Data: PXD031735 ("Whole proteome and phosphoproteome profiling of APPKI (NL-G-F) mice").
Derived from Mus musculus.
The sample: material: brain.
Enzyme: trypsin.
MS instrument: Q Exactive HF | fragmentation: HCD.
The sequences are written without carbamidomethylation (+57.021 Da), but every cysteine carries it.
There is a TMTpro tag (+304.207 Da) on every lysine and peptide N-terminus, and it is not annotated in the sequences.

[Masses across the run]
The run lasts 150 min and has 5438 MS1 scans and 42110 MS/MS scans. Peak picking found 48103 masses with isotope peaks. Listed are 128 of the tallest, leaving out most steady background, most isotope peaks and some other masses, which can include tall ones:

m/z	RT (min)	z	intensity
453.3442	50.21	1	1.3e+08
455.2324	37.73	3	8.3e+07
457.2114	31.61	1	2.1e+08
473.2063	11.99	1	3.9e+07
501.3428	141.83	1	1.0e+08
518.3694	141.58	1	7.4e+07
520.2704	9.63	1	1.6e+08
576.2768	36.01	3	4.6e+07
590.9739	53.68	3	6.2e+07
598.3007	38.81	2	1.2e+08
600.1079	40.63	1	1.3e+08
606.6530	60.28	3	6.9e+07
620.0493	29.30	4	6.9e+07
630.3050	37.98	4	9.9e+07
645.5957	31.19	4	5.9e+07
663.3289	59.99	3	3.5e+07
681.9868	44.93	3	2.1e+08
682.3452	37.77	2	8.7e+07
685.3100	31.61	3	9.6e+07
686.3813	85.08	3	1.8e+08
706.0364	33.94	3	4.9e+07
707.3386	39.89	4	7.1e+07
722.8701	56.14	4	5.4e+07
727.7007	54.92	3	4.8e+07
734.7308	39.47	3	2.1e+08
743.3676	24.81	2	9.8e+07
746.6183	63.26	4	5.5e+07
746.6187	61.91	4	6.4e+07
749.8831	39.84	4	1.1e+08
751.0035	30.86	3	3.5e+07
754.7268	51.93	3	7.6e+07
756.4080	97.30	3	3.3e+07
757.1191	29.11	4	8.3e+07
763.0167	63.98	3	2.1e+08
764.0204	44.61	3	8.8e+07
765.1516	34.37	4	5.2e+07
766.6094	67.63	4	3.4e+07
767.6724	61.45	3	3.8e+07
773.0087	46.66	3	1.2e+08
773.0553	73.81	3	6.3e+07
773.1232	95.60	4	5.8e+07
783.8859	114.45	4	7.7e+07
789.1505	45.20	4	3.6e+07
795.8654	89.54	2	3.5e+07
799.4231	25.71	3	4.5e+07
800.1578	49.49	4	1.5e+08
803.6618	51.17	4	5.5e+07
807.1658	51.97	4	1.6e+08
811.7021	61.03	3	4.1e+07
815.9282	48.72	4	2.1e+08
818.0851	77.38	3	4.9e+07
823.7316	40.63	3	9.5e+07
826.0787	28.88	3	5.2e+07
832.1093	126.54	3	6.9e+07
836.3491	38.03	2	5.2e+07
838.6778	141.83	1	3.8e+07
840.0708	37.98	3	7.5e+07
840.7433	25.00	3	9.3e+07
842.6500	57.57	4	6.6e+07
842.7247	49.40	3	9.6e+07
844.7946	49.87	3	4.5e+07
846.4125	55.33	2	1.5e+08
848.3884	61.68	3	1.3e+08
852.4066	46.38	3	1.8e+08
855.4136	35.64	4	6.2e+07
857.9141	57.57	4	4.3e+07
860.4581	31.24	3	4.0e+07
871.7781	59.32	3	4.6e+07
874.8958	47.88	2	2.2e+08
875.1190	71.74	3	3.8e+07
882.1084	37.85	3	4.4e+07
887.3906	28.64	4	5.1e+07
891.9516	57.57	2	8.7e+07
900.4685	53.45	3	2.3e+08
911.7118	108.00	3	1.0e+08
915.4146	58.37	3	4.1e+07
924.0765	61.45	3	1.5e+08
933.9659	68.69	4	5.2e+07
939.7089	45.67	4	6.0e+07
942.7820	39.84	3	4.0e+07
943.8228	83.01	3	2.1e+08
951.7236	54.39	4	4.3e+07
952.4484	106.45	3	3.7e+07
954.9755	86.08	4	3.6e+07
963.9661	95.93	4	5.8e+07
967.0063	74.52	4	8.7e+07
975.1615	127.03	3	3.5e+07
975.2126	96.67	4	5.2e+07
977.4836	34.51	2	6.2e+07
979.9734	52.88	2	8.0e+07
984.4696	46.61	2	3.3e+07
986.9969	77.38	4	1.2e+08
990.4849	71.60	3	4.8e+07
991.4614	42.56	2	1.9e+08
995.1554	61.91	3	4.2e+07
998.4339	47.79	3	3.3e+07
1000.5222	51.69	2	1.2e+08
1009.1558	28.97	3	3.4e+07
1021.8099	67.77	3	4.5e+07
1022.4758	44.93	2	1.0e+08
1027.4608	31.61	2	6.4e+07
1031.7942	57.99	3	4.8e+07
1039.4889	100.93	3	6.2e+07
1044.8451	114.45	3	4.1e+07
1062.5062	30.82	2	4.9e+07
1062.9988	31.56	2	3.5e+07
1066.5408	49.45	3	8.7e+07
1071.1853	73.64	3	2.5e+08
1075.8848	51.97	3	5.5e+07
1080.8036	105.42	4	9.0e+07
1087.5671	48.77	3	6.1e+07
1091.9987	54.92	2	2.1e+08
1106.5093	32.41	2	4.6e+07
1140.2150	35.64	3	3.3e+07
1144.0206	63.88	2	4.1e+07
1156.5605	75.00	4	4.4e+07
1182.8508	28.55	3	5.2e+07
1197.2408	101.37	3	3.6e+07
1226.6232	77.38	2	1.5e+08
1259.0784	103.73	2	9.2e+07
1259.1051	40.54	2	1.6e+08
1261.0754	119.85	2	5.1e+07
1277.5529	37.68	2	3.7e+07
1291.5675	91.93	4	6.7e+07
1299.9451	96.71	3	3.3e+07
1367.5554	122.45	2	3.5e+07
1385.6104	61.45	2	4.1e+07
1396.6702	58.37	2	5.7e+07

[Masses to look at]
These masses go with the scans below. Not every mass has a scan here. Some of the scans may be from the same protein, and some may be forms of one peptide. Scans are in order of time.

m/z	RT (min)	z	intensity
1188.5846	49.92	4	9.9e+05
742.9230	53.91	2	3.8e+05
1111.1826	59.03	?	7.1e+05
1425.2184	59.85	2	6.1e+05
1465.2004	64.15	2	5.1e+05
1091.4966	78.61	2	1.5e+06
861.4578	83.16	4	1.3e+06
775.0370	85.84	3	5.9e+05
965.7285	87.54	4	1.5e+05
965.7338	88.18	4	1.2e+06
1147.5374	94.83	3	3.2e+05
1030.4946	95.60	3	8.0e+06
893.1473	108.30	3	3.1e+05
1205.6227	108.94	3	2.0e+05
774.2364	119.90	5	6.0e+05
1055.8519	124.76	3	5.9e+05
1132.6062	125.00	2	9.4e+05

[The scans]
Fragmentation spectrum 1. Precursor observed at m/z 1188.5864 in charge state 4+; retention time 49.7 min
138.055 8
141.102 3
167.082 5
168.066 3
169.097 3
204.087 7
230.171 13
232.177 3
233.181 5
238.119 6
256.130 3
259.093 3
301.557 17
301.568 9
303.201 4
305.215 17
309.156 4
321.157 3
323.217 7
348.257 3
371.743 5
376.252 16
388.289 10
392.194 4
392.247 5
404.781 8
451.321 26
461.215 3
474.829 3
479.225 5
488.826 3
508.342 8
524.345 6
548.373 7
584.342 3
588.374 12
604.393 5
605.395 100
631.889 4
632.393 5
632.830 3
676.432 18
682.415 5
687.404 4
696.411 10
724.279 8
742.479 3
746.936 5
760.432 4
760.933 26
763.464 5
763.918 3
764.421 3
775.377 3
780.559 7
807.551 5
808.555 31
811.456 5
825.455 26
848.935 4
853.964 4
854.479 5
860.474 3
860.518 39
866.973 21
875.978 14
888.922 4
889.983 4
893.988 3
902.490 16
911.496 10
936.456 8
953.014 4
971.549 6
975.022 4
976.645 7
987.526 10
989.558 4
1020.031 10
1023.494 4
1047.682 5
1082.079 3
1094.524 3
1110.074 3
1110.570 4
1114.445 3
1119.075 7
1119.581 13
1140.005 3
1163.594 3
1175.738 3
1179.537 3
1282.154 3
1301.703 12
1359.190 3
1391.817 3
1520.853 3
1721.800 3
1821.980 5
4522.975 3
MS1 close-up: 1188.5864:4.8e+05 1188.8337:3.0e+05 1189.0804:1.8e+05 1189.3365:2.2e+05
Shortlist:
1. AKPAAQSEEETATS[+79.9663]PAASPTPQSAERS[+79.9663]PSQEPSAPGK at M+1 (0.40)
2. AKPAAQSEEETATSPAAS[+79.9663]PTPQSAERS[+79.9663]PSQEPSAPGK at M+1 (0.20)
3. AKPAAQSEEETAT[+79.9663]SPAASPTPQSAERS[+79.9663]PSQEPSAPGK at M+1 (0.20)
4. none of these (0.20)
Peak identities for the leading candidate: 451.321 -> y1 | 508.342 -> y2 | 605.395 -> y3 | 303.201 -> y3(2+) | 676.432 -> y4 | 763.464 -> y5 | 860.518 -> y6 | 989.558 -> y7 | 1301.703 -> y10 | 1094.524 -> y36(4+) | 376.252 -> b1 | 808.555 -> b2 | 404.781 -> b2(2+) | 976.645 -> b4 | 488.826 -> b4(2+) | 1047.682 -> b5 | 524.345 -> b5(2+) | 1175.738 -> b6 | 588.374 -> b6(2+) | 631.889 -> b7(2+) | 1391.817 -> b8 | 696.411 -> b8(2+) | 1520.853 -> b9 | 760.933 -> b9(2+) | 825.455 -> b10(2+) | 875.978 -> b11(2+) | 1821.980 -> b12 | 911.496 -> b12(2+) | 971.549 -> y7-H2O | 763.918 -> y12-H3PO4(2+) | 1020.031 -> y17-H3PO4(2+) | 1119.075 -> y19-H3PO4(2+) | 1282.154 -> y23-H3PO4(2+) | 687.404 -> b8-H2O(2+) | 866.973 -> b11-H2O(2+) | 902.490 -> b12-H2O(2+) | 953.014 -> b13-H2O(2+) | 348.257 -> a1 | 780.559 -> a2 | 141.102 -> int. PA-CO | 169.097 -> int. PA | 238.119 -> int. ASP-H2O | 256.130 -> int. ASP | 259.093 -> int. EE | 305.215 -> intact tag | 632.393 -> b7(2+) 13C | 764.421 -> y12-H3PO4(2+) 13C | 1119.581 -> y19-H3PO4(2+) 13C

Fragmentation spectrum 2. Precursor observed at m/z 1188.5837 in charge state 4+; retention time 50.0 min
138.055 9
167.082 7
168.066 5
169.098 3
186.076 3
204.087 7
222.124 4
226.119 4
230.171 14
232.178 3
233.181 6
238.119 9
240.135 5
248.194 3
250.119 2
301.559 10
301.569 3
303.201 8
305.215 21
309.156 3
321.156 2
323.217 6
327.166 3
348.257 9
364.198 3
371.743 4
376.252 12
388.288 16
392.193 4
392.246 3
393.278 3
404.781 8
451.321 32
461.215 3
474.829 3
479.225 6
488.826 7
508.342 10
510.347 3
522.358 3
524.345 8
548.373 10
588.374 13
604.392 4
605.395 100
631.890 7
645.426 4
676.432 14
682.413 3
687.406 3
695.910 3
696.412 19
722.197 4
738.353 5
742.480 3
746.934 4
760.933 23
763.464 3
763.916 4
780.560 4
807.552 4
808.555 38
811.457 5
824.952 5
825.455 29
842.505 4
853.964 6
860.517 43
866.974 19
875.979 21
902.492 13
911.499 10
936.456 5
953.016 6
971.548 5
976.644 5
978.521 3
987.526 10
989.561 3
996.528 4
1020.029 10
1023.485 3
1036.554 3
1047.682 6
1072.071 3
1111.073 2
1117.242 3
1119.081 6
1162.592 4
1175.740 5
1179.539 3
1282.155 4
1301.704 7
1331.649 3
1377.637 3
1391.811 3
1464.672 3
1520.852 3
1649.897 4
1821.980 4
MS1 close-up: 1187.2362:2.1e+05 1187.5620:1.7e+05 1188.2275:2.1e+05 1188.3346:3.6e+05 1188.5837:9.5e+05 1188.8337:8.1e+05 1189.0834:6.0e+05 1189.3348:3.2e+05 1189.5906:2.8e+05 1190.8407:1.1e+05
Shortlist:
1. AKPAAQSEEETATS[+79.9663]PAASPTPQSAERS[+79.9663]PSQEPSAPGK at M+1 (0.50)
2. AKPAAQSEEETAT[+79.9663]SPAASPTPQSAERS[+79.9663]PSQEPSAPGK at M+1 (0.25)
3. AKPAAQSEEET[+79.9663]ATSPAASPTPQSAERS[+79.9663]PSQEPSAPGK at M+1 (0.05)
4. none of these (0.20)
Peak identities for the leading candidate: 451.321 -> y1 | 508.342 -> y2 | 605.395 -> y3 | 303.201 -> y3(2+) | 676.432 -> y4 | 763.464 -> y5 | 860.517 -> y6 | 989.561 -> y7 | 1301.704 -> y10 | 376.252 -> b1 | 808.555 -> b2 | 404.781 -> b2(2+) | 976.644 -> b4 | 488.826 -> b4(2+) | 1047.682 -> b5 | 524.345 -> b5(2+) | 1175.740 -> b6 | 588.374 -> b6(2+) | 631.890 -> b7(2+) | 1391.811 -> b8 | 696.412 -> b8(2+) | 1520.852 -> b9 | 760.933 -> b9(2+) | 1649.897 -> b10 | 825.455 -> b10(2+) | 875.979 -> b11(2+) | 1821.980 -> b12 | 911.499 -> b12(2+) | 842.505 -> y6-H2O | 971.548 -> y7-H2O | 763.916 -> y12-H3PO4(2+) | 1020.029 -> y17-H3PO4(2+) | 1119.081 -> y19-H3PO4(2+) | 1162.592 -> y20-H3PO4(2+) | 1282.155 -> y23-H3PO4(2+) | 687.406 -> b8-H2O(2+) | 866.974 -> b11-H2O(2+) | 902.492 -> b12-H2O(2+) | 953.016 -> b13-H2O(2+) | 996.528 -> b14-H3PO4(2+) | 348.257 -> a1 | 780.560 -> a2 | 169.098 -> int. PA | 226.119 -> int. PQ | 240.135 -> int. PAA | 309.156 -> int. TPQ-H2O | 327.166 -> int. TPQ | 305.215 -> intact tag

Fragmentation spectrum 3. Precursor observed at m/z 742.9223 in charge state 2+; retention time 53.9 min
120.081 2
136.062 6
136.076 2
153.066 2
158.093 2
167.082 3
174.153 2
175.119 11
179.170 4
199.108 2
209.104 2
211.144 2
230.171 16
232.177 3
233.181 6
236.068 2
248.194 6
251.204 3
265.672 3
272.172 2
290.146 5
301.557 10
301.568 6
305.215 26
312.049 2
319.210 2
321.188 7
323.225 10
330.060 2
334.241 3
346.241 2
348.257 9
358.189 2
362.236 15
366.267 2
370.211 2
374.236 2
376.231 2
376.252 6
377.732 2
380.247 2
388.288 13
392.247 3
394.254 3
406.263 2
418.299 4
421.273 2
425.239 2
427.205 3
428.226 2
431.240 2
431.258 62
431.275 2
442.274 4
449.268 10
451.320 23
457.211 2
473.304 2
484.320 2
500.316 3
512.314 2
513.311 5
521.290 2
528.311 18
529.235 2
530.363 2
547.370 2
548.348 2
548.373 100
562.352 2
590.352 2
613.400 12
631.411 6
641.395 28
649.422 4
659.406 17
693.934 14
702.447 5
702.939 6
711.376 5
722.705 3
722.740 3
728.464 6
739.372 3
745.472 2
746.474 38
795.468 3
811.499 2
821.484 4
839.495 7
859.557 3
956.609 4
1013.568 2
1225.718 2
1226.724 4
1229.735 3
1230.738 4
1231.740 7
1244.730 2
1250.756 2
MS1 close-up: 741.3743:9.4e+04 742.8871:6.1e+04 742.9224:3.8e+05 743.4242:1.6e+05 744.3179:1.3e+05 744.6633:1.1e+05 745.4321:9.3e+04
Shortlist:
1. GS[+79.9663]PLPTPK (0.99)
Peak identities: 451.320 -> y1 | 548.373 -> y2 | 649.422 -> y3 | 746.474 -> y4 | 859.557 -> y5 | 956.609 -> y6 | 362.236 -> b1 | 529.235 -> b2 | 739.372 -> b4 | 530.363 -> y2-H2O | 631.411 -> y3-H2O | 728.464 -> y4-H2O | 421.273 -> y5-H2O(2+) | 431.258 -> b2-H3PO4 | 528.311 -> b3-H3PO4 | 641.395 -> b4-H3PO4 | 839.495 -> b6-H3PO4 | 334.241 -> a1 | 711.376 -> a4 | 693.934 -> prec-H3PO4(2+) | 199.108 -> int. PT | 211.144 -> int. PL | 305.215 -> intact tag

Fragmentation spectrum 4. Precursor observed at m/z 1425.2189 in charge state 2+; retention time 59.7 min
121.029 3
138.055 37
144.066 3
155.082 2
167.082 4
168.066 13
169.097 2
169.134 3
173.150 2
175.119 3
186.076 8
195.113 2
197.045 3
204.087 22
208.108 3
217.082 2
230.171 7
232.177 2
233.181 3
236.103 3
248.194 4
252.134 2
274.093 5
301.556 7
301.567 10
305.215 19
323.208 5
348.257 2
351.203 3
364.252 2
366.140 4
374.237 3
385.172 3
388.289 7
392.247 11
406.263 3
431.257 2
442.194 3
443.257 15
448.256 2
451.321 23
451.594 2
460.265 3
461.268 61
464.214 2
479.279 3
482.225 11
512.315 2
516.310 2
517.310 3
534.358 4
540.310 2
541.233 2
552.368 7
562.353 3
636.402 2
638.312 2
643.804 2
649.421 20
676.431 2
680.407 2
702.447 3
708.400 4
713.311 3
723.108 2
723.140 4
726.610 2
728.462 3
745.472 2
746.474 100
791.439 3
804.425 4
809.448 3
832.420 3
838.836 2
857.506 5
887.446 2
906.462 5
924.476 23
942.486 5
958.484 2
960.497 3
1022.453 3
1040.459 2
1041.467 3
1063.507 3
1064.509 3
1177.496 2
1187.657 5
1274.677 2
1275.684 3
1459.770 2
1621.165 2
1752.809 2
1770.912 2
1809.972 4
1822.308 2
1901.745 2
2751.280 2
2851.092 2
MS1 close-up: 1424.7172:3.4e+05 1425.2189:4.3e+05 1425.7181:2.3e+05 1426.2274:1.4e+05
Shortlist:
1. SS[+79.9663]PPATDPGPVPSSPSQEPPTK at M+1 (0.50)
2. SSPPAT[+79.9663]DPGPVPSSPSQEPPTK at M+1 (0.30)
3. none of these (0.20)
Peak identities for the leading candidate: 451.321 -> y1 | 552.368 -> y2 | 649.421 -> y3 | 746.474 -> y4 | 1187.657 -> y8 | 392.247 -> b1 | 1040.459 -> b7 | 534.358 -> y2-H2O | 728.462 -> y4-H2O | 857.506 -> y5-H2O | 461.268 -> b2-H3PO4 | 541.233 -> b2-H2O | 942.486 -> b7-H3PO4 | 1022.453 -> b7-H2O | 364.252 -> a1 | 155.082 -> int. PG | 169.097 -> int. PA | 195.113 -> int. PP | 217.082 -> int. TD | 252.134 -> int. PGP | 351.203 -> int. PGPV | 385.172 -> int. PATD | 442.194 -> int. PSQE | 448.256 -> int. PGPVP | 482.225 -> int. PPATD | 305.215 -> intact tag | 1041.467 -> b7 13C

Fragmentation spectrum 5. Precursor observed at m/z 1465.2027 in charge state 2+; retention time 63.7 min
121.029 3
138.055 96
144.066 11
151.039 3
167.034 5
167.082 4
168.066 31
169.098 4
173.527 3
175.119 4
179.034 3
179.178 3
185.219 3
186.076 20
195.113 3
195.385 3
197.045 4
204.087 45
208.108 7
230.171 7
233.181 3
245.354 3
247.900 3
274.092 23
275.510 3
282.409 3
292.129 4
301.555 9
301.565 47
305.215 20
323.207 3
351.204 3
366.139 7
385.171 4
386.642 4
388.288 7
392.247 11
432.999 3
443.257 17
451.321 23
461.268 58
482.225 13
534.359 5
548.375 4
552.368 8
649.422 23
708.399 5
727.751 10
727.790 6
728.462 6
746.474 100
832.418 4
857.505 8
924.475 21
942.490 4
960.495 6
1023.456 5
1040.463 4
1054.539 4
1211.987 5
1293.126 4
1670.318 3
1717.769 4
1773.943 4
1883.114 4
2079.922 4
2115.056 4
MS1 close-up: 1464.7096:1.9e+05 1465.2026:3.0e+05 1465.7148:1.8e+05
Shortlist:
1. SSPPATDPGPVPSS[+79.9663]PS[+79.9663]QEPPTK at M+1 (0.20)
2. SS[+79.9663]PPATDPGPVPSSPS[+79.9663]QEPPTK at M+1 (0.20)
3. SS[+79.9663]PPATDPGPVPSS[+79.9663]PSQEPPTK at M+1 (0.15)
4. SSPPATDPGPVPS[+79.9663]S[+79.9663]PSQEPPTK at M+1 (0.10)
5. none of these (0.35)
Peak identities for the leading candidate: 451.321 -> y1 | 552.368 -> y2 | 649.422 -> y3 | 746.474 -> y4 | 1717.769 -> y12 | 392.247 -> b1 | 960.495 -> b7 | 534.359 -> y2-H2O | 728.462 -> y4-H2O | 857.505 -> y5-H2O | 461.268 -> b2-H2O | 942.490 -> b7-H2O | 351.204 -> int. PGPV | 385.171 -> int. PATD | 482.225 -> int. PPATD | 305.215 -> intact tag

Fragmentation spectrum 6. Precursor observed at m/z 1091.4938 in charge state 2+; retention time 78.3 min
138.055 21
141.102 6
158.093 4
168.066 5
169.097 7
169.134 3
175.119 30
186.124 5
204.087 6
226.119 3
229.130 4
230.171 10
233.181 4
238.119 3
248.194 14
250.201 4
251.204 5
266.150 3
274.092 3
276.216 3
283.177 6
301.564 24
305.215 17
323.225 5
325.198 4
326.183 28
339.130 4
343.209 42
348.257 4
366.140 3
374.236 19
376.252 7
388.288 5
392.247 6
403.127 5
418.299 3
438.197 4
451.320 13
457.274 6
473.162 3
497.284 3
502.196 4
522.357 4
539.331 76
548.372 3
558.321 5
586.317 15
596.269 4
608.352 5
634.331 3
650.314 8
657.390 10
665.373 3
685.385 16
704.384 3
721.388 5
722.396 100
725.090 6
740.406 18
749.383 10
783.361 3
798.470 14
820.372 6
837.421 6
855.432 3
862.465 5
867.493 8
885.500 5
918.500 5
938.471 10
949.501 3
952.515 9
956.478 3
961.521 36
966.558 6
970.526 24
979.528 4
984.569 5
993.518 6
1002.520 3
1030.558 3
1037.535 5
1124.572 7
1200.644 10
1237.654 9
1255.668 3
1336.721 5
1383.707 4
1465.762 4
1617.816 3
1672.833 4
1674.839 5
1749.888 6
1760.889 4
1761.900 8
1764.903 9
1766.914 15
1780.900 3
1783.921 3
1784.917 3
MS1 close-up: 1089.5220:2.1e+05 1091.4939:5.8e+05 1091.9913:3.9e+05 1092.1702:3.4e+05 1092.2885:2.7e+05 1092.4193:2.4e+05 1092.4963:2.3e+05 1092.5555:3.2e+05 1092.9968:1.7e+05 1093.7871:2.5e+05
Shortlist:
1. S[+79.9663]M[+15.9949]EVLSVTDGGS[+79.9663]PVPAR (0.99)
Peak identities: 175.119 -> y1 | 343.209 -> y3 | 539.331 -> y5 | 820.372 -> y8 | 158.093 -> y1-NH3 | 229.130 -> y2-NH3 | 325.198 -> y3-H2O | 326.183 -> y3-NH3 | 608.352 -> y6-H3PO4 | 665.373 -> y7-H3PO4 | 722.396 -> y8-H3PO4 | 837.421 -> y9-H3PO4 | 938.471 -> y10-H3PO4 | 1037.535 -> y11-H3PO4 | 1124.572 -> y12-H3PO4 | 1237.654 -> y13-H3PO4 | 1336.721 -> y14-H3PO4 | 1465.762 -> y15-H3PO4 | 650.314 -> b3-H3PO4 | 749.383 -> b4-H3PO4 | 783.361 -> b4-CH4SO | 862.465 -> b5-H3PO4 | 949.501 -> b6-H3PO4 | 141.102 -> int. PA-CO | 169.097 -> int. PA | 305.215 -> intact tag

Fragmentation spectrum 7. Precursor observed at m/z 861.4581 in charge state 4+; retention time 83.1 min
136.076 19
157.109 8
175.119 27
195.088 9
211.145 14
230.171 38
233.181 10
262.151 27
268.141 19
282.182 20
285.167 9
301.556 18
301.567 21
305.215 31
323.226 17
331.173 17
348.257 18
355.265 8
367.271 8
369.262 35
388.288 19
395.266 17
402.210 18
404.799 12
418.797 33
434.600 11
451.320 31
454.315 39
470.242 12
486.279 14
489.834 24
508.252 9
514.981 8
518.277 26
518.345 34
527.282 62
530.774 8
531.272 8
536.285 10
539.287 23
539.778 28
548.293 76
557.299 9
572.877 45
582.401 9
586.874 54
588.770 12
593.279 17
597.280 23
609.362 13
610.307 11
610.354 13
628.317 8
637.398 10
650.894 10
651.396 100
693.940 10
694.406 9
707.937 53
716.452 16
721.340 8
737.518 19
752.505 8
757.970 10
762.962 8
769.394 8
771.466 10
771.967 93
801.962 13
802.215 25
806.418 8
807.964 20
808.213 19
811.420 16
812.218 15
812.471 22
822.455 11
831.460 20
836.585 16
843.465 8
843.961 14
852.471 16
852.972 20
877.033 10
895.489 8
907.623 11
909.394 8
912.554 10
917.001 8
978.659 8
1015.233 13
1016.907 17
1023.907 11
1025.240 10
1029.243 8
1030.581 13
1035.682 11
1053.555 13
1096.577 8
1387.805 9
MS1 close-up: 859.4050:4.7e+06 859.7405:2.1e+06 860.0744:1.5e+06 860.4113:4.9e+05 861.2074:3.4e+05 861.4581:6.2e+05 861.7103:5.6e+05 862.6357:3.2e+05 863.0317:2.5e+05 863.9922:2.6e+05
Shortlist:
1. KVAAGHELQPLAIVDQRPSS[+79.9663]RAS[+79.9663]SR at M+1 (0.45)
2. KVAAGHELQPLAIVDQRPS[+79.9663]SRAS[+79.9663]SR at M+1 (0.40)
3. KVAAGHELQPLAIVDQRPSS[+79.9663]RASS[+79.9663]R at M+1 (0.05)
Peak identities for the leading candidate: 175.119 -> y1 | 262.151 -> y2 | 737.518 -> b1 | 369.262 -> b1(2+) | 836.585 -> b2 | 418.797 -> b2(2+) | 907.623 -> b3 | 454.315 -> b3(2+) | 978.659 -> b4 | 489.834 -> b4(2+) | 1035.682 -> b5 | 518.345 -> b5(2+) | 586.874 -> b6(2+) | 651.396 -> b7(2+) | 434.600 -> b7(3+) | 707.937 -> b8(2+) | 771.967 -> b9(2+) | 514.981 -> b9(3+) | 877.033 -> b11(2+) | 912.554 -> b12(2+) | 157.109 -> y1-H2O | 331.173 -> y3-H3PO4 | 402.210 -> y4-H3PO4 | 909.394 -> y8-H3PO4 | 597.280 -> y10-H3PO4(2+) | 762.962 -> b9-H2O(2+) | 282.182 -> int. PLA | 395.266 -> int. PLAI | 508.252 -> int. HELQ | 609.362 -> int. PLAIVD | 305.215 -> intact tag

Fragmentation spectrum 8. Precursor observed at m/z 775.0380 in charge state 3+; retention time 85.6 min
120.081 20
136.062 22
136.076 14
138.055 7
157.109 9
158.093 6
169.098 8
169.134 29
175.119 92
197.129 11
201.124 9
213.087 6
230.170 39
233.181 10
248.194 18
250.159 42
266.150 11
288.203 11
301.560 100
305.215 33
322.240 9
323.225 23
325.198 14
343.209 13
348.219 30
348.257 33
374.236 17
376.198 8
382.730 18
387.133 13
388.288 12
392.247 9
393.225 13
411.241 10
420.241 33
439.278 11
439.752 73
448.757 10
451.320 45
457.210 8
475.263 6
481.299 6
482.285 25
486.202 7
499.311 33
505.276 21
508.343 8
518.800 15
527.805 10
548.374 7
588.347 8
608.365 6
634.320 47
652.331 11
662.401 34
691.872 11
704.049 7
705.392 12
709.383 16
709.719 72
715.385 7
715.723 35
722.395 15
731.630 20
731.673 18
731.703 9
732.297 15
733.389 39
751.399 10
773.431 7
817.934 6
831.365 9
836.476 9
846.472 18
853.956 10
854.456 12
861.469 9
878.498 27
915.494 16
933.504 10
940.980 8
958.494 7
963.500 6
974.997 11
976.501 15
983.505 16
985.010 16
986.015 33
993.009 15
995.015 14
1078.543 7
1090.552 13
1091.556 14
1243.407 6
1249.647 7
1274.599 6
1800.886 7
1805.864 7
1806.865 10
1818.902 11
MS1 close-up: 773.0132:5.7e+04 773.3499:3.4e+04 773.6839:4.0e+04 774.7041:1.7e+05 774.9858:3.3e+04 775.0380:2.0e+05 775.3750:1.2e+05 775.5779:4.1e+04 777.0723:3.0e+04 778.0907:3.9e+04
Shortlist:
1. S[+79.9663]MEVLSVTDGGS[+79.9663]PVPARR at M+1 (0.99)
Peak identities: 175.119 -> y1 | 499.311 -> y4 | 250.159 -> y4(2+) | 348.219 -> y6(2+) | 732.297 -> b3 | 831.365 -> b4 | 157.109 -> y1-H2O | 158.093 -> y1-NH3 | 481.299 -> y4-H2O | 482.285 -> y4-NH3 | 382.730 -> y7-H3PO4(2+) | 411.241 -> y8-H3PO4(2+) | 878.498 -> y9-H3PO4 | 439.752 -> y9-H3PO4(2+) | 1274.599 -> y12-NH3 | 505.276 -> b2-H3PO4 | 634.320 -> b3-H3PO4 | 733.389 -> b4-H3PO4 | 846.472 -> b5-H3PO4 | 933.504 -> b6-H3PO4 | 325.198 -> int. PAR | 305.215 -> intact tag

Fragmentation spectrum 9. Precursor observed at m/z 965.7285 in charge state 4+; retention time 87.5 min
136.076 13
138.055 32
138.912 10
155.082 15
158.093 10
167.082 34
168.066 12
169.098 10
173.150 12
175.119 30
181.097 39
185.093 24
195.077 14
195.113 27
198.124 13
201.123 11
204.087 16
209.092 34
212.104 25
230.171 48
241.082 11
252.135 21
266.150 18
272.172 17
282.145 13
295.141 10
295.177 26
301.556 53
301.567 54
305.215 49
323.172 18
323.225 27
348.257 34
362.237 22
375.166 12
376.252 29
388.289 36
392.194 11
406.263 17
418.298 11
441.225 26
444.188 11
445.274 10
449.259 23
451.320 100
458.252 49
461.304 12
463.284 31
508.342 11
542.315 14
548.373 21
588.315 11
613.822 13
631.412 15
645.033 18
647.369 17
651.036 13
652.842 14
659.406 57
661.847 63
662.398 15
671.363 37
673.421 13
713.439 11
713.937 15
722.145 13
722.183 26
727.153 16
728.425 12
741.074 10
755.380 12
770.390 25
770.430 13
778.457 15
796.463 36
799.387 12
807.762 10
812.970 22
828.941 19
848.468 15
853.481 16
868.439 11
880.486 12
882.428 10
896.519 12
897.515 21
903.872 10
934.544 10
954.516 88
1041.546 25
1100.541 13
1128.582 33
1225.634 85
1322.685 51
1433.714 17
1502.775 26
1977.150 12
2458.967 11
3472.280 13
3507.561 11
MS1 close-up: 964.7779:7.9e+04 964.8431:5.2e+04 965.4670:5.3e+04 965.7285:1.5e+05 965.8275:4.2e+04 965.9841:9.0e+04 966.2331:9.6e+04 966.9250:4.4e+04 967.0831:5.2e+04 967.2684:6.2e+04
Shortlist:
1. GTPVHTPKES[+79.9663]PAGTPNPT[+79.9663]PPSSPSVGGVPWR (0.55)
2. GTPVHTPKES[+79.9663]PAGT[+79.9663]PNPTPPSSPSVGGVPWR (0.25)
3. GTPVHTPKESPAGT[+79.9663]PNPT[+79.9663]PPSSPSVGGVPWR (0.05)
Peak identities for the leading candidate: 175.119 -> y1 | 458.252 -> y3 | 671.363 -> y6 | 770.430 -> y7 | 954.516 -> y9 | 1041.546 -> y10 | 1128.582 -> y11 | 1225.634 -> y12 | 1322.685 -> y13 | 661.847 -> y13(2+) | 362.237 -> b1 | 463.284 -> b2 | 659.406 -> b4 | 796.463 -> b5 | 897.515 -> b6 | 449.259 -> b6(2+) | 713.937 -> b8(2+) | 778.457 -> b9(2+) | 158.093 -> y1-NH3 | 441.225 -> y3-NH3 | 652.842 -> y13-H2O(2+) | 1502.775 -> y15-H3PO4 | 445.274 -> b2-H2O | 812.970 -> b10-H3PO4(2+) | 631.412 -> a4 | 282.145 -> int. PPS | 305.215 -> intact tag

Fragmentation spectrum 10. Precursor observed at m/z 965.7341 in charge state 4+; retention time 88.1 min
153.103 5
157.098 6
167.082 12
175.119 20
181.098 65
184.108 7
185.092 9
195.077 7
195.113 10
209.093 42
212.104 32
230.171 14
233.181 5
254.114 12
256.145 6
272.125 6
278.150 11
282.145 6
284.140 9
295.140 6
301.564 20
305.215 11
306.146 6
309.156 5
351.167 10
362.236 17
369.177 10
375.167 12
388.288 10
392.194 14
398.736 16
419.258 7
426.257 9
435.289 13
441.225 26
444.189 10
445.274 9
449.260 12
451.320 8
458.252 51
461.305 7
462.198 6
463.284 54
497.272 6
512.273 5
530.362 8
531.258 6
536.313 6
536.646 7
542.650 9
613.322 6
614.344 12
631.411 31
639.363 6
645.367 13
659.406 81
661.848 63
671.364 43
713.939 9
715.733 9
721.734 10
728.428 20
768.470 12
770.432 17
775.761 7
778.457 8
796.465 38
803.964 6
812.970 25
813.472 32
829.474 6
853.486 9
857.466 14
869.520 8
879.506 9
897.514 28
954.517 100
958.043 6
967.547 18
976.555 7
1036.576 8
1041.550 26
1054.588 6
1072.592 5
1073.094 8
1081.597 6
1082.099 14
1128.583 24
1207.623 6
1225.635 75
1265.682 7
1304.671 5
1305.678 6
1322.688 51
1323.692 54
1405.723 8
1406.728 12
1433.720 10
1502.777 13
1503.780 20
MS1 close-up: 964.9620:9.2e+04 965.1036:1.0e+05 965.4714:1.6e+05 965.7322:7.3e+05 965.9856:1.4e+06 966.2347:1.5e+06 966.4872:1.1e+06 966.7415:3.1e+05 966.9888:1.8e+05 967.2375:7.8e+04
Shortlist:
1. GTPVHTPKES[+79.9663]PAGTPNPT[+79.9663]PPSSPSVGGVPWR (0.85)
2. GTPVHTPKES[+79.9663]PAGT[+79.9663]PNPTPPSSPSVGGVPWR (0.10)
Peak identities for the leading candidate: 175.119 -> y1 | 458.252 -> y3 | 614.344 -> y5 | 671.364 -> y6 | 770.432 -> y7 | 857.466 -> y8 | 954.517 -> y9 | 1041.550 -> y10 | 1128.583 -> y11 | 1225.635 -> y12 | 613.322 -> y12(2+) | 1322.688 -> y13 | 661.848 -> y13(2+) | 362.236 -> b1 | 463.284 -> b2 | 659.406 -> b4 | 796.465 -> b5 | 398.736 -> b5(2+) | 897.514 -> b6 | 449.260 -> b6(2+) | 713.939 -> b8(2+) | 778.457 -> b9(2+) | 441.225 -> y3-NH3 | 512.273 -> y10-H2O(2+) | 1207.623 -> y12-H2O | 1304.671 -> y13-H2O | 1405.723 -> y14-H3PO4 | 1502.777 -> y15-H3PO4 | 445.274 -> b2-H2O | 879.506 -> b6-H2O | 976.555 -> b7-H2O | 812.970 -> b10-H3PO4(2+) | 1081.597 -> b16-H3PO4(2+) | 435.289 -> a2 | 631.411 -> a4 | 768.470 -> a5 | 869.520 -> a6 | 157.098 -> int. VG | 167.082 -> int. PS-H2O | 184.108 -> int. PN-CO | 185.092 -> int. PS | 195.113 -> int. PP | 212.104 -> int. PN | 254.114 -> int. PSS-H2O | 256.145 -> int. PW-CO | 272.125 -> int. PSS | 282.145 -> int. PPS | 284.140 -> int. PW | 309.156 -> int. PNP | 369.177 -> int. PPSS | 497.272 -> int. PSVGGV | 530.362 -> int. PK | 305.215 -> intact tag | 813.472 -> b10-H3PO4(2+) 13C | 1082.099 -> b16-H3PO4(2+) 13C | 1305.678 -> y13-H2O 13C | 1323.692 -> y13 13C | 1406.728 -> y14-H3PO4 13C | 1503.780 -> y15-H3PO4 13C

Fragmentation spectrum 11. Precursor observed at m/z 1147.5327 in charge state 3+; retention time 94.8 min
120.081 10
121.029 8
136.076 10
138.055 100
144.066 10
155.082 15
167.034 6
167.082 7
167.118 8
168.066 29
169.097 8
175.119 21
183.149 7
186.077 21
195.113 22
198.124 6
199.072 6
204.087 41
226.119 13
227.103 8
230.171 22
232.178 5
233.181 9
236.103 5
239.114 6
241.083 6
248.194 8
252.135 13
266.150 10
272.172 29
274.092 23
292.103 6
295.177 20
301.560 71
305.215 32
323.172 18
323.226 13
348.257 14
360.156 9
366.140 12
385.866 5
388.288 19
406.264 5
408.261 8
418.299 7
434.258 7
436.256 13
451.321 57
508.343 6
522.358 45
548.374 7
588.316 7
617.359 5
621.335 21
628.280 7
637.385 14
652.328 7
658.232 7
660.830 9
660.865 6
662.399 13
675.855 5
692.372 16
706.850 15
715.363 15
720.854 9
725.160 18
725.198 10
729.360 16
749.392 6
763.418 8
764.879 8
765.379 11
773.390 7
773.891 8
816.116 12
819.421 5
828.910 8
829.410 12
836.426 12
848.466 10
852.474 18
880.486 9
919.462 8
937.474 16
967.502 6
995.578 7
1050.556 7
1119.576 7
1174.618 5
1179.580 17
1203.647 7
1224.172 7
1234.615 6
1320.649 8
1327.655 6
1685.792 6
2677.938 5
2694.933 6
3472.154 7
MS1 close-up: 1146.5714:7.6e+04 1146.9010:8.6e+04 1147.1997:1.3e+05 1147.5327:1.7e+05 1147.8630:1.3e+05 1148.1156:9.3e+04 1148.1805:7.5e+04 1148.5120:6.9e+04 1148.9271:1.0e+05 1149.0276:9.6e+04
Shortlist:
1. MGQAGSTISNS[+79.9663]HAQPFDFPDDSQNAK at M+2 (0.40)
2. MGQAGSTIS[+79.9663]NSHAQPFDFPDDSQNAK at M+2 (0.35)
3. MGQAGSTISNSHAQPFDFPDDS[+79.9663]QN[+0.9840]AK at M+1 (0.20)
Peak identities for the leading candidate: 451.321 -> y1 | 522.358 -> y2 | 720.854 -> y10(2+) | 436.256 -> b1 | 621.335 -> b3 | 692.372 -> b4 | 749.392 -> b5 | 836.426 -> b6 | 937.474 -> b7 | 1050.556 -> b8 | 919.462 -> b7-H2O | 1119.576 -> b9-H2O | 1234.615 -> b10-NH3 | 1320.649 -> b11-H3PO4 | 729.360 -> b12-H3PO4(2+) | 764.879 -> b13-H3PO4(2+) | 828.910 -> b14-H3PO4(2+) | 408.261 -> a1 | 360.156 -> int. PFD | 120.081 -> immonium F | 305.215 -> intact tag | 765.379 -> b13-H3PO4(2+) 13C | 829.410 -> b14-H3PO4(2+) 13C

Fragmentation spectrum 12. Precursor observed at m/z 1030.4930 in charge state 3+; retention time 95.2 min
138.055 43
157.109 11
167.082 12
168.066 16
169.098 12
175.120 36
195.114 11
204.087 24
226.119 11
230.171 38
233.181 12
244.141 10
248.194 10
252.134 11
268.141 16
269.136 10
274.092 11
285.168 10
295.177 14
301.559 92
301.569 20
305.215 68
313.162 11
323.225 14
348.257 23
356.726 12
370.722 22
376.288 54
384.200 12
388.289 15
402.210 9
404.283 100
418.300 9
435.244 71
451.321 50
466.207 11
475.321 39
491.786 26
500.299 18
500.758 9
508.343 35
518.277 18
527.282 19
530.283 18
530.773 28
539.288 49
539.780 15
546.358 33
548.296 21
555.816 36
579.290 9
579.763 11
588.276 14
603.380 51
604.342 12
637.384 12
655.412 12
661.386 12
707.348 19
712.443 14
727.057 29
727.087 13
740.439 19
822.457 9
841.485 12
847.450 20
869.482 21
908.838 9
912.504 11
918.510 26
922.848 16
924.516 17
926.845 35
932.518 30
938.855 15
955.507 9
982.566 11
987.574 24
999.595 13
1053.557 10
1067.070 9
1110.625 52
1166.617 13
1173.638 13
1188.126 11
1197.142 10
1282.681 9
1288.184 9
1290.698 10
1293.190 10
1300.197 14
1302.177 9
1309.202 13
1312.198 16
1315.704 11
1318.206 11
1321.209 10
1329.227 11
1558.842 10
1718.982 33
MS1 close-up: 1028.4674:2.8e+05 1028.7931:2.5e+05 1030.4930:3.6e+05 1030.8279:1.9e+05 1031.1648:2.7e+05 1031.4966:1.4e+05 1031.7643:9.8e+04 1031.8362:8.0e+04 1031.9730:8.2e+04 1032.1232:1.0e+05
Shortlist:
1. VAAGHELQPLAIVDQRPS[+79.9663]S[+79.9663]RASS[+79.9663]R (0.65)
2. VAAGHELQPLAIVDQRPS[+79.9663]SRAS[+79.9663]S[+79.9663]R (0.15)
3. VAAGHELQPLAIVDQRPSS[+79.9663]RAS[+79.9663]S[+79.9663]R (0.15)
4. VAAGHELQPLAIVDQRPS[+79.9663]S[+79.9663]RAS[+79.9663]SR (0.05)
Peak identities for the leading candidate: 175.120 -> y1 | 404.283 -> b1 | 475.321 -> b2 | 546.358 -> b3 | 603.380 -> b4 | 740.439 -> b5 | 370.722 -> b5(2+) | 869.482 -> b6 | 435.244 -> b6(2+) | 982.566 -> b7 | 491.786 -> b7(2+) | 1110.625 -> b8 | 555.816 -> b8(2+) | 604.342 -> b9(2+) | 1718.982 -> b14 | 157.109 -> y1-H2O | 244.141 -> y2-H3PO4 | 402.210 -> y4-H3PO4 | 376.288 -> a1 | 712.443 -> a5 | 841.485 -> a6 | 305.215 -> intact tag

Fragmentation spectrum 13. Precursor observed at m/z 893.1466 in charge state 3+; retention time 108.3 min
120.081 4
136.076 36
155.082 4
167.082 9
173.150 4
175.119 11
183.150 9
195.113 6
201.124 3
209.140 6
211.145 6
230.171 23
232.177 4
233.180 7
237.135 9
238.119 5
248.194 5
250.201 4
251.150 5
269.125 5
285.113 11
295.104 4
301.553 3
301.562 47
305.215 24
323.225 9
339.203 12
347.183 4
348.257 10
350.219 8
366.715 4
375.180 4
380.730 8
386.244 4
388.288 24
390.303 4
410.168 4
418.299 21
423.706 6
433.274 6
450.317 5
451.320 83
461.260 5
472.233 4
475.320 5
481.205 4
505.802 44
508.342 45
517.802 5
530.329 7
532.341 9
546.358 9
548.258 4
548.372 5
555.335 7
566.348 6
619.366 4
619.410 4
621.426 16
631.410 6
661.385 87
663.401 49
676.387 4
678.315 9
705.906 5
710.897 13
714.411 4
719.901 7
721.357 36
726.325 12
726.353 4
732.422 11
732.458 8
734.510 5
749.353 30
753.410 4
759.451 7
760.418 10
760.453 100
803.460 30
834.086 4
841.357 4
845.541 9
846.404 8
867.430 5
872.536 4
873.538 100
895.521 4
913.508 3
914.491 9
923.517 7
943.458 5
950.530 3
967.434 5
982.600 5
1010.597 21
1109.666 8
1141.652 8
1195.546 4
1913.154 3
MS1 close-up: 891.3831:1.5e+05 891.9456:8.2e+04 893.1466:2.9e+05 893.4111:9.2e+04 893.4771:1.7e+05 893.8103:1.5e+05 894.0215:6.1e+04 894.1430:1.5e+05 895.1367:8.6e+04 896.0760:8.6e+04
Shortlist:
1. LQDVIHVQGGSPLQAS[+79.9663]PDK (0.99)
Peak identities: 451.320 -> y1 | 566.348 -> y2 | 663.401 -> y3 | 418.299 -> b1 | 546.358 -> b2 | 661.385 -> b3 | 760.453 -> b4 | 873.538 -> b5 | 1010.597 -> b6 | 505.802 -> b6(2+) | 1109.666 -> b7 | 555.335 -> b7(2+) | 619.366 -> b8(2+) | 676.387 -> b10(2+) | 719.901 -> b11(2+) | 732.422 -> y4-H3PO4 | 366.715 -> y4-H3PO4(2+) | 803.460 -> y5-H3PO4 | 1141.652 -> y8-H3PO4 | 710.897 -> b11-H2O(2+) | 390.303 -> a1 | 732.458 -> a4 | 845.541 -> a5 | 982.600 -> a6 | 183.150 -> int. PL-CO | 209.140 -> int. HV-CO | 211.145 -> int. PL | 237.135 -> int. HV | 251.150 -> int. IH | 339.203 -> int. PLQ | 350.219 -> int. VIH | 305.215 -> intact tag

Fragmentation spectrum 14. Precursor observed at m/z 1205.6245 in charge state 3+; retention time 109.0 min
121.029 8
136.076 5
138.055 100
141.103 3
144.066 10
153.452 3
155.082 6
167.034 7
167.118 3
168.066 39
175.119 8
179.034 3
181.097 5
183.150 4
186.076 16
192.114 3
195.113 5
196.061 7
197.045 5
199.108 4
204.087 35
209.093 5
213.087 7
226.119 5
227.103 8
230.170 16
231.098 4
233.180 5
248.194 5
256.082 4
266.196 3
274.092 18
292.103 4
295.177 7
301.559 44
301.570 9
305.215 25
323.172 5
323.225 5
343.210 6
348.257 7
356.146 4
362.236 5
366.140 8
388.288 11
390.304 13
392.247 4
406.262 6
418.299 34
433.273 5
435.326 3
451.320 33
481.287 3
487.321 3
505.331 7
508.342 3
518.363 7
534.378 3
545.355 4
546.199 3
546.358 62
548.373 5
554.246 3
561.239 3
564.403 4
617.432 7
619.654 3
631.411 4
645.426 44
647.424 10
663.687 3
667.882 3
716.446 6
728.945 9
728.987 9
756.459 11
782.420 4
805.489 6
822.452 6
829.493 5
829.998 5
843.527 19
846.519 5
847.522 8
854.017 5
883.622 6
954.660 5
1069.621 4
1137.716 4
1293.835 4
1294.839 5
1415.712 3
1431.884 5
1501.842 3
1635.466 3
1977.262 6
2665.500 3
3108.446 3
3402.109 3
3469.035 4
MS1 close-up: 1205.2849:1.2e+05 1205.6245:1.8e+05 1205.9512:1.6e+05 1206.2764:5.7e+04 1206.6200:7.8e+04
Shortlist:
1. LQVPTPEEM[+15.9949]SNLTPES[+79.9663]S[+79.9663]PELAKK at M+1 (0.35)
2. LQVPTPEEM[+15.9949]SNLT[+79.9663]PESS[+79.9663]PELAKK at M+1 (0.25)
3. LQVPTPEEM[+15.9949]S[+79.9663]NLT[+79.9663]PESSPELAKK at M+1 (0.10)
4. LQVPTPEEM[+15.9949]SNLT[+79.9663]PES[+79.9663]SPELAKK at M+1 (0.10)
5. none of these (0.20)
Peak identities for the leading candidate: 451.320 -> y1 | 883.622 -> y2 | 954.660 -> y3 | 534.378 -> y4(2+) | 1293.835 -> y6 | 647.424 -> y6(2+) | 418.299 -> b1 | 546.358 -> b2 | 645.426 -> b3 | 843.527 -> b5 | 1069.621 -> b7 | 1415.712 -> b10-NH3 | 390.304 -> a1 | 518.363 -> a2 | 617.432 -> a3 | 356.146 -> int. PEE | 554.246 -> int. PTPEE | 305.215 -> intact tag | 1294.839 -> y6 13C

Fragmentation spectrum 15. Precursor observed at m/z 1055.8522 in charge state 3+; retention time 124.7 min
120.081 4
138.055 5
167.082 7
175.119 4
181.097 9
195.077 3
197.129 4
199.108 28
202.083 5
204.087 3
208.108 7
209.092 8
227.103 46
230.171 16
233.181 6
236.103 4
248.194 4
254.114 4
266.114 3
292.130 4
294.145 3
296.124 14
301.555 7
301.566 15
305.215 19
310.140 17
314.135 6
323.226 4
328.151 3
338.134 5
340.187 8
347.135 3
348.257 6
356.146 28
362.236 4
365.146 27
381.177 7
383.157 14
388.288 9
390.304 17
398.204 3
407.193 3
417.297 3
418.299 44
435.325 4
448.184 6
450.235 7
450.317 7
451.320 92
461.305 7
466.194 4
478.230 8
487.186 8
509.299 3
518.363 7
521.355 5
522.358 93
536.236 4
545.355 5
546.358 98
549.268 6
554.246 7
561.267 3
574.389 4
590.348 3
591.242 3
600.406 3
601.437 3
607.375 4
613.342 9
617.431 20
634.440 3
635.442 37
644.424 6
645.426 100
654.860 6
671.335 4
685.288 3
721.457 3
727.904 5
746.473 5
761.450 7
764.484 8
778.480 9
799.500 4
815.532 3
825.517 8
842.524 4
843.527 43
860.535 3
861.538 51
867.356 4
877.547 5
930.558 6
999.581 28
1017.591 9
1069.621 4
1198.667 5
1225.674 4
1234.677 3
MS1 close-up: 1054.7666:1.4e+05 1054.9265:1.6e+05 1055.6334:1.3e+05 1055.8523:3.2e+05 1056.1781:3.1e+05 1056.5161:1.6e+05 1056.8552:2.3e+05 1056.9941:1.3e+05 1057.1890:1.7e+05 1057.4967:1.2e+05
Shortlist:
1. LQVPTPEEMSNLT[+79.9663]PESS[+79.9663]PELAK (0.75)
2. LQVPTPEEMS[+79.9663]NLTPESS[+79.9663]PELAK (0.15)
Peak identities for the leading candidate: 451.320 -> y1 | 522.358 -> y2 | 635.442 -> y3 | 764.484 -> y4 | 861.538 -> y5 | 671.335 -> y9(2+) | 418.299 -> b1 | 546.358 -> b2 | 645.426 -> b3 | 843.527 -> b5 | 1069.621 -> b7 | 1198.667 -> b8 | 746.473 -> y4-H2O | 930.558 -> y6-H3PO4 | 1017.591 -> y7-H3PO4 | 509.299 -> y7-H3PO4(2+) | 825.517 -> b5-H2O | 390.304 -> a1 | 518.363 -> a2 | 617.431 -> a3 | 815.532 -> a5 | 181.097 -> int. PT-H2O | 197.129 -> int. VP | 199.108 -> int. PT | 202.083 -> int. SN | 209.092 -> int. PE-H2O | 227.103 -> int. PE | 296.124 -> int. PES-H2O | 310.140 -> int. TPE-H2O | 314.135 -> int. PES | 328.151 -> int. TPE | 338.134 -> int. PEE-H2O | 340.187 -> int. PEL | 356.146 -> int. PEE | 487.186 -> int. PEEM | 554.246 -> int. PTPEE | 685.288 -> int. PTPEEM | 305.215 -> intact tag

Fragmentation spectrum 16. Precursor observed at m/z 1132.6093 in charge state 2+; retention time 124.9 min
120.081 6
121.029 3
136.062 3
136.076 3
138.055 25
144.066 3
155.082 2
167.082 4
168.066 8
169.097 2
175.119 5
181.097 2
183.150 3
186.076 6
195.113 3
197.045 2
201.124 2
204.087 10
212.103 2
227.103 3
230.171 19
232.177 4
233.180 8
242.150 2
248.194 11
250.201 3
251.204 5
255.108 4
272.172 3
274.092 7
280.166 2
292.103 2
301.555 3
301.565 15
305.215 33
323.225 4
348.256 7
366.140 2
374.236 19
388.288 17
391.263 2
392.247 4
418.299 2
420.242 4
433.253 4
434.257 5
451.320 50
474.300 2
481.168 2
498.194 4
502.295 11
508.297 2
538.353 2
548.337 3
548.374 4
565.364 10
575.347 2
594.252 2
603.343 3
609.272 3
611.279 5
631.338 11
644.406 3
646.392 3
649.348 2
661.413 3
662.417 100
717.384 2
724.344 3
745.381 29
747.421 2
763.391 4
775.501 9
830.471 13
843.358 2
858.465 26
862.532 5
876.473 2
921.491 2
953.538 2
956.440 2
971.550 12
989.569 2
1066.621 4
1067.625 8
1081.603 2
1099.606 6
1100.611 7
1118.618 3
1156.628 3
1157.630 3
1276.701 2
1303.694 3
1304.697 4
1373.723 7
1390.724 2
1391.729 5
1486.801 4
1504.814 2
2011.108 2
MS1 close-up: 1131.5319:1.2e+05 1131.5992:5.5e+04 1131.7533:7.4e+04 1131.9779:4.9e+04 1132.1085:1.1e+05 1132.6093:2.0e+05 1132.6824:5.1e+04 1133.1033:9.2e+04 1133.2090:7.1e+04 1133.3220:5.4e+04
Shortlist:
1. S[+79.9663]QENILQGFSLPNK at M+1 (0.99)
Peak identities: 451.320 -> y1 | 565.364 -> y2 | 662.417 -> y3 | 775.501 -> y4 | 862.532 -> y5 | 1066.621 -> y7 | 843.358 -> b4 | 956.440 -> b5 | 548.337 -> y2-NH3 | 644.406 -> y3-H2O | 502.295 -> b2-H3PO4 | 631.338 -> b3-H3PO4 | 745.381 -> b4-H3PO4 | 858.465 -> b5-H3PO4 | 971.550 -> b6-H3PO4 | 1099.606 -> b7-H3PO4 | 1156.628 -> b8-H3PO4 | 1303.694 -> b9-H3PO4 | 1390.724 -> b10-H3PO4 | 201.124 -> int. SL | 212.103 -> int. PN | 242.150 -> int. LQ | 120.081 -> immonium F | 305.215 -> intact tag | 1067.625 -> y7 13C | 1100.611 -> b7-H3PO4 13C | 1157.630 -> b8-H3PO4 13C | 1304.697 -> b9-H3PO4 13C | 1391.729 -> b10-H3PO4 13C

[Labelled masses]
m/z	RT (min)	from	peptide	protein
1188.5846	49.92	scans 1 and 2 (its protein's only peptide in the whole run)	AKPAAQSEEETATS[+79.9663]PAASPTPQSAERS[+79.9663]PSQEPSAPGK at M+1 (uncertain)	Eif3b, if the peptide is right (rests on one peptide)
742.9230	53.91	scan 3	GS[+79.9663]PLPTPK	Brsk2
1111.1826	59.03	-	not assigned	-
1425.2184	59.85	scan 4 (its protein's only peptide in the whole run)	SS[+79.9663]PPATDPGPVPSSPSQEPPTK at M+1 (uncertain)	Ubxn1, if the peptide is right (rests on one peptide)
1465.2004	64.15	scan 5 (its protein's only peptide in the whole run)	SSPPATDPGPVPSS[+79.9663]PS[+79.9663]QEPPTK at M+1 (only a guess)	Ubxn1, if the peptide is right (rests on one peptide)
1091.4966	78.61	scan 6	S[+79.9663]M[+15.9949]EVLSVTDGGS[+79.9663]PVPAR	Brsk2
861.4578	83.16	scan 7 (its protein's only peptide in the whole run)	KVAAGHELQPLAIVDQRPSS[+79.9663]RAS[+79.9663]SR at M+1 (site uncertain)	Gja1 (rests on one peptide)
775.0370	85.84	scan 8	S[+79.9663]MEVLSVTDGGS[+79.9663]PVPARR at M+1	Brsk2
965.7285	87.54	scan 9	GTPVHTPKES[+79.9663]PAGTPNPT[+79.9663]PPSSPSVGGVPWR (site uncertain)	Brsk2
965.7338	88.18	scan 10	GTPVHTPKES[+79.9663]PAGTPNPT[+79.9663]PPSSPSVGGVPWR (site uncertain)	Brsk2
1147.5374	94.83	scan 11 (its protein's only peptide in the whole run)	MGQAGSTISNS[+79.9663]HAQPFDFPDDSQNAK at M+2 (modification uncertain)	Gja1 (rests on one peptide)
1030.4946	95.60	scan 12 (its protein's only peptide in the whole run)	VAAGHELQPLAIVDQRPS[+79.9663]S[+79.9663]RASS[+79.9663]R (site uncertain)	Gja1 (rests on one peptide)
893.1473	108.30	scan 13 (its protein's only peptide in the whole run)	LQDVIHVQGGSPLQAS[+79.9663]PDK	Prkg2 (rests on one peptide)
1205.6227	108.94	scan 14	LQVPTPEEM[+15.9949]SNLTPES[+79.9663]S[+79.9663]PELAKK at M+1 (only a guess)	Brsk2, if the peptide is right
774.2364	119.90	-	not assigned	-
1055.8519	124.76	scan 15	LQVPTPEEMSNLT[+79.9663]PESS[+79.9663]PELAK (site uncertain)	Brsk2
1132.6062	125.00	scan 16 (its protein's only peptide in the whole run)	S[+79.9663]QENILQGFSLPNK at M+1	Luzp1 (rests on one peptide)

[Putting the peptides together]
- Scans 3, 6, 8, 9, 10 and 15: 5 peptides of Serine/threonine-protein kinase BRSK2 (Brsk2, Q69Z98). These scans cover residues 383-400, 439-477 and 498-519 of its 735 residues. Scan 14 may belong here too.
- Scans 7, 11 and 12: 3 peptides of Gap junction alpha-1 protein (Gja1, P23242). These scans cover residues 320-370 of its 382 residues.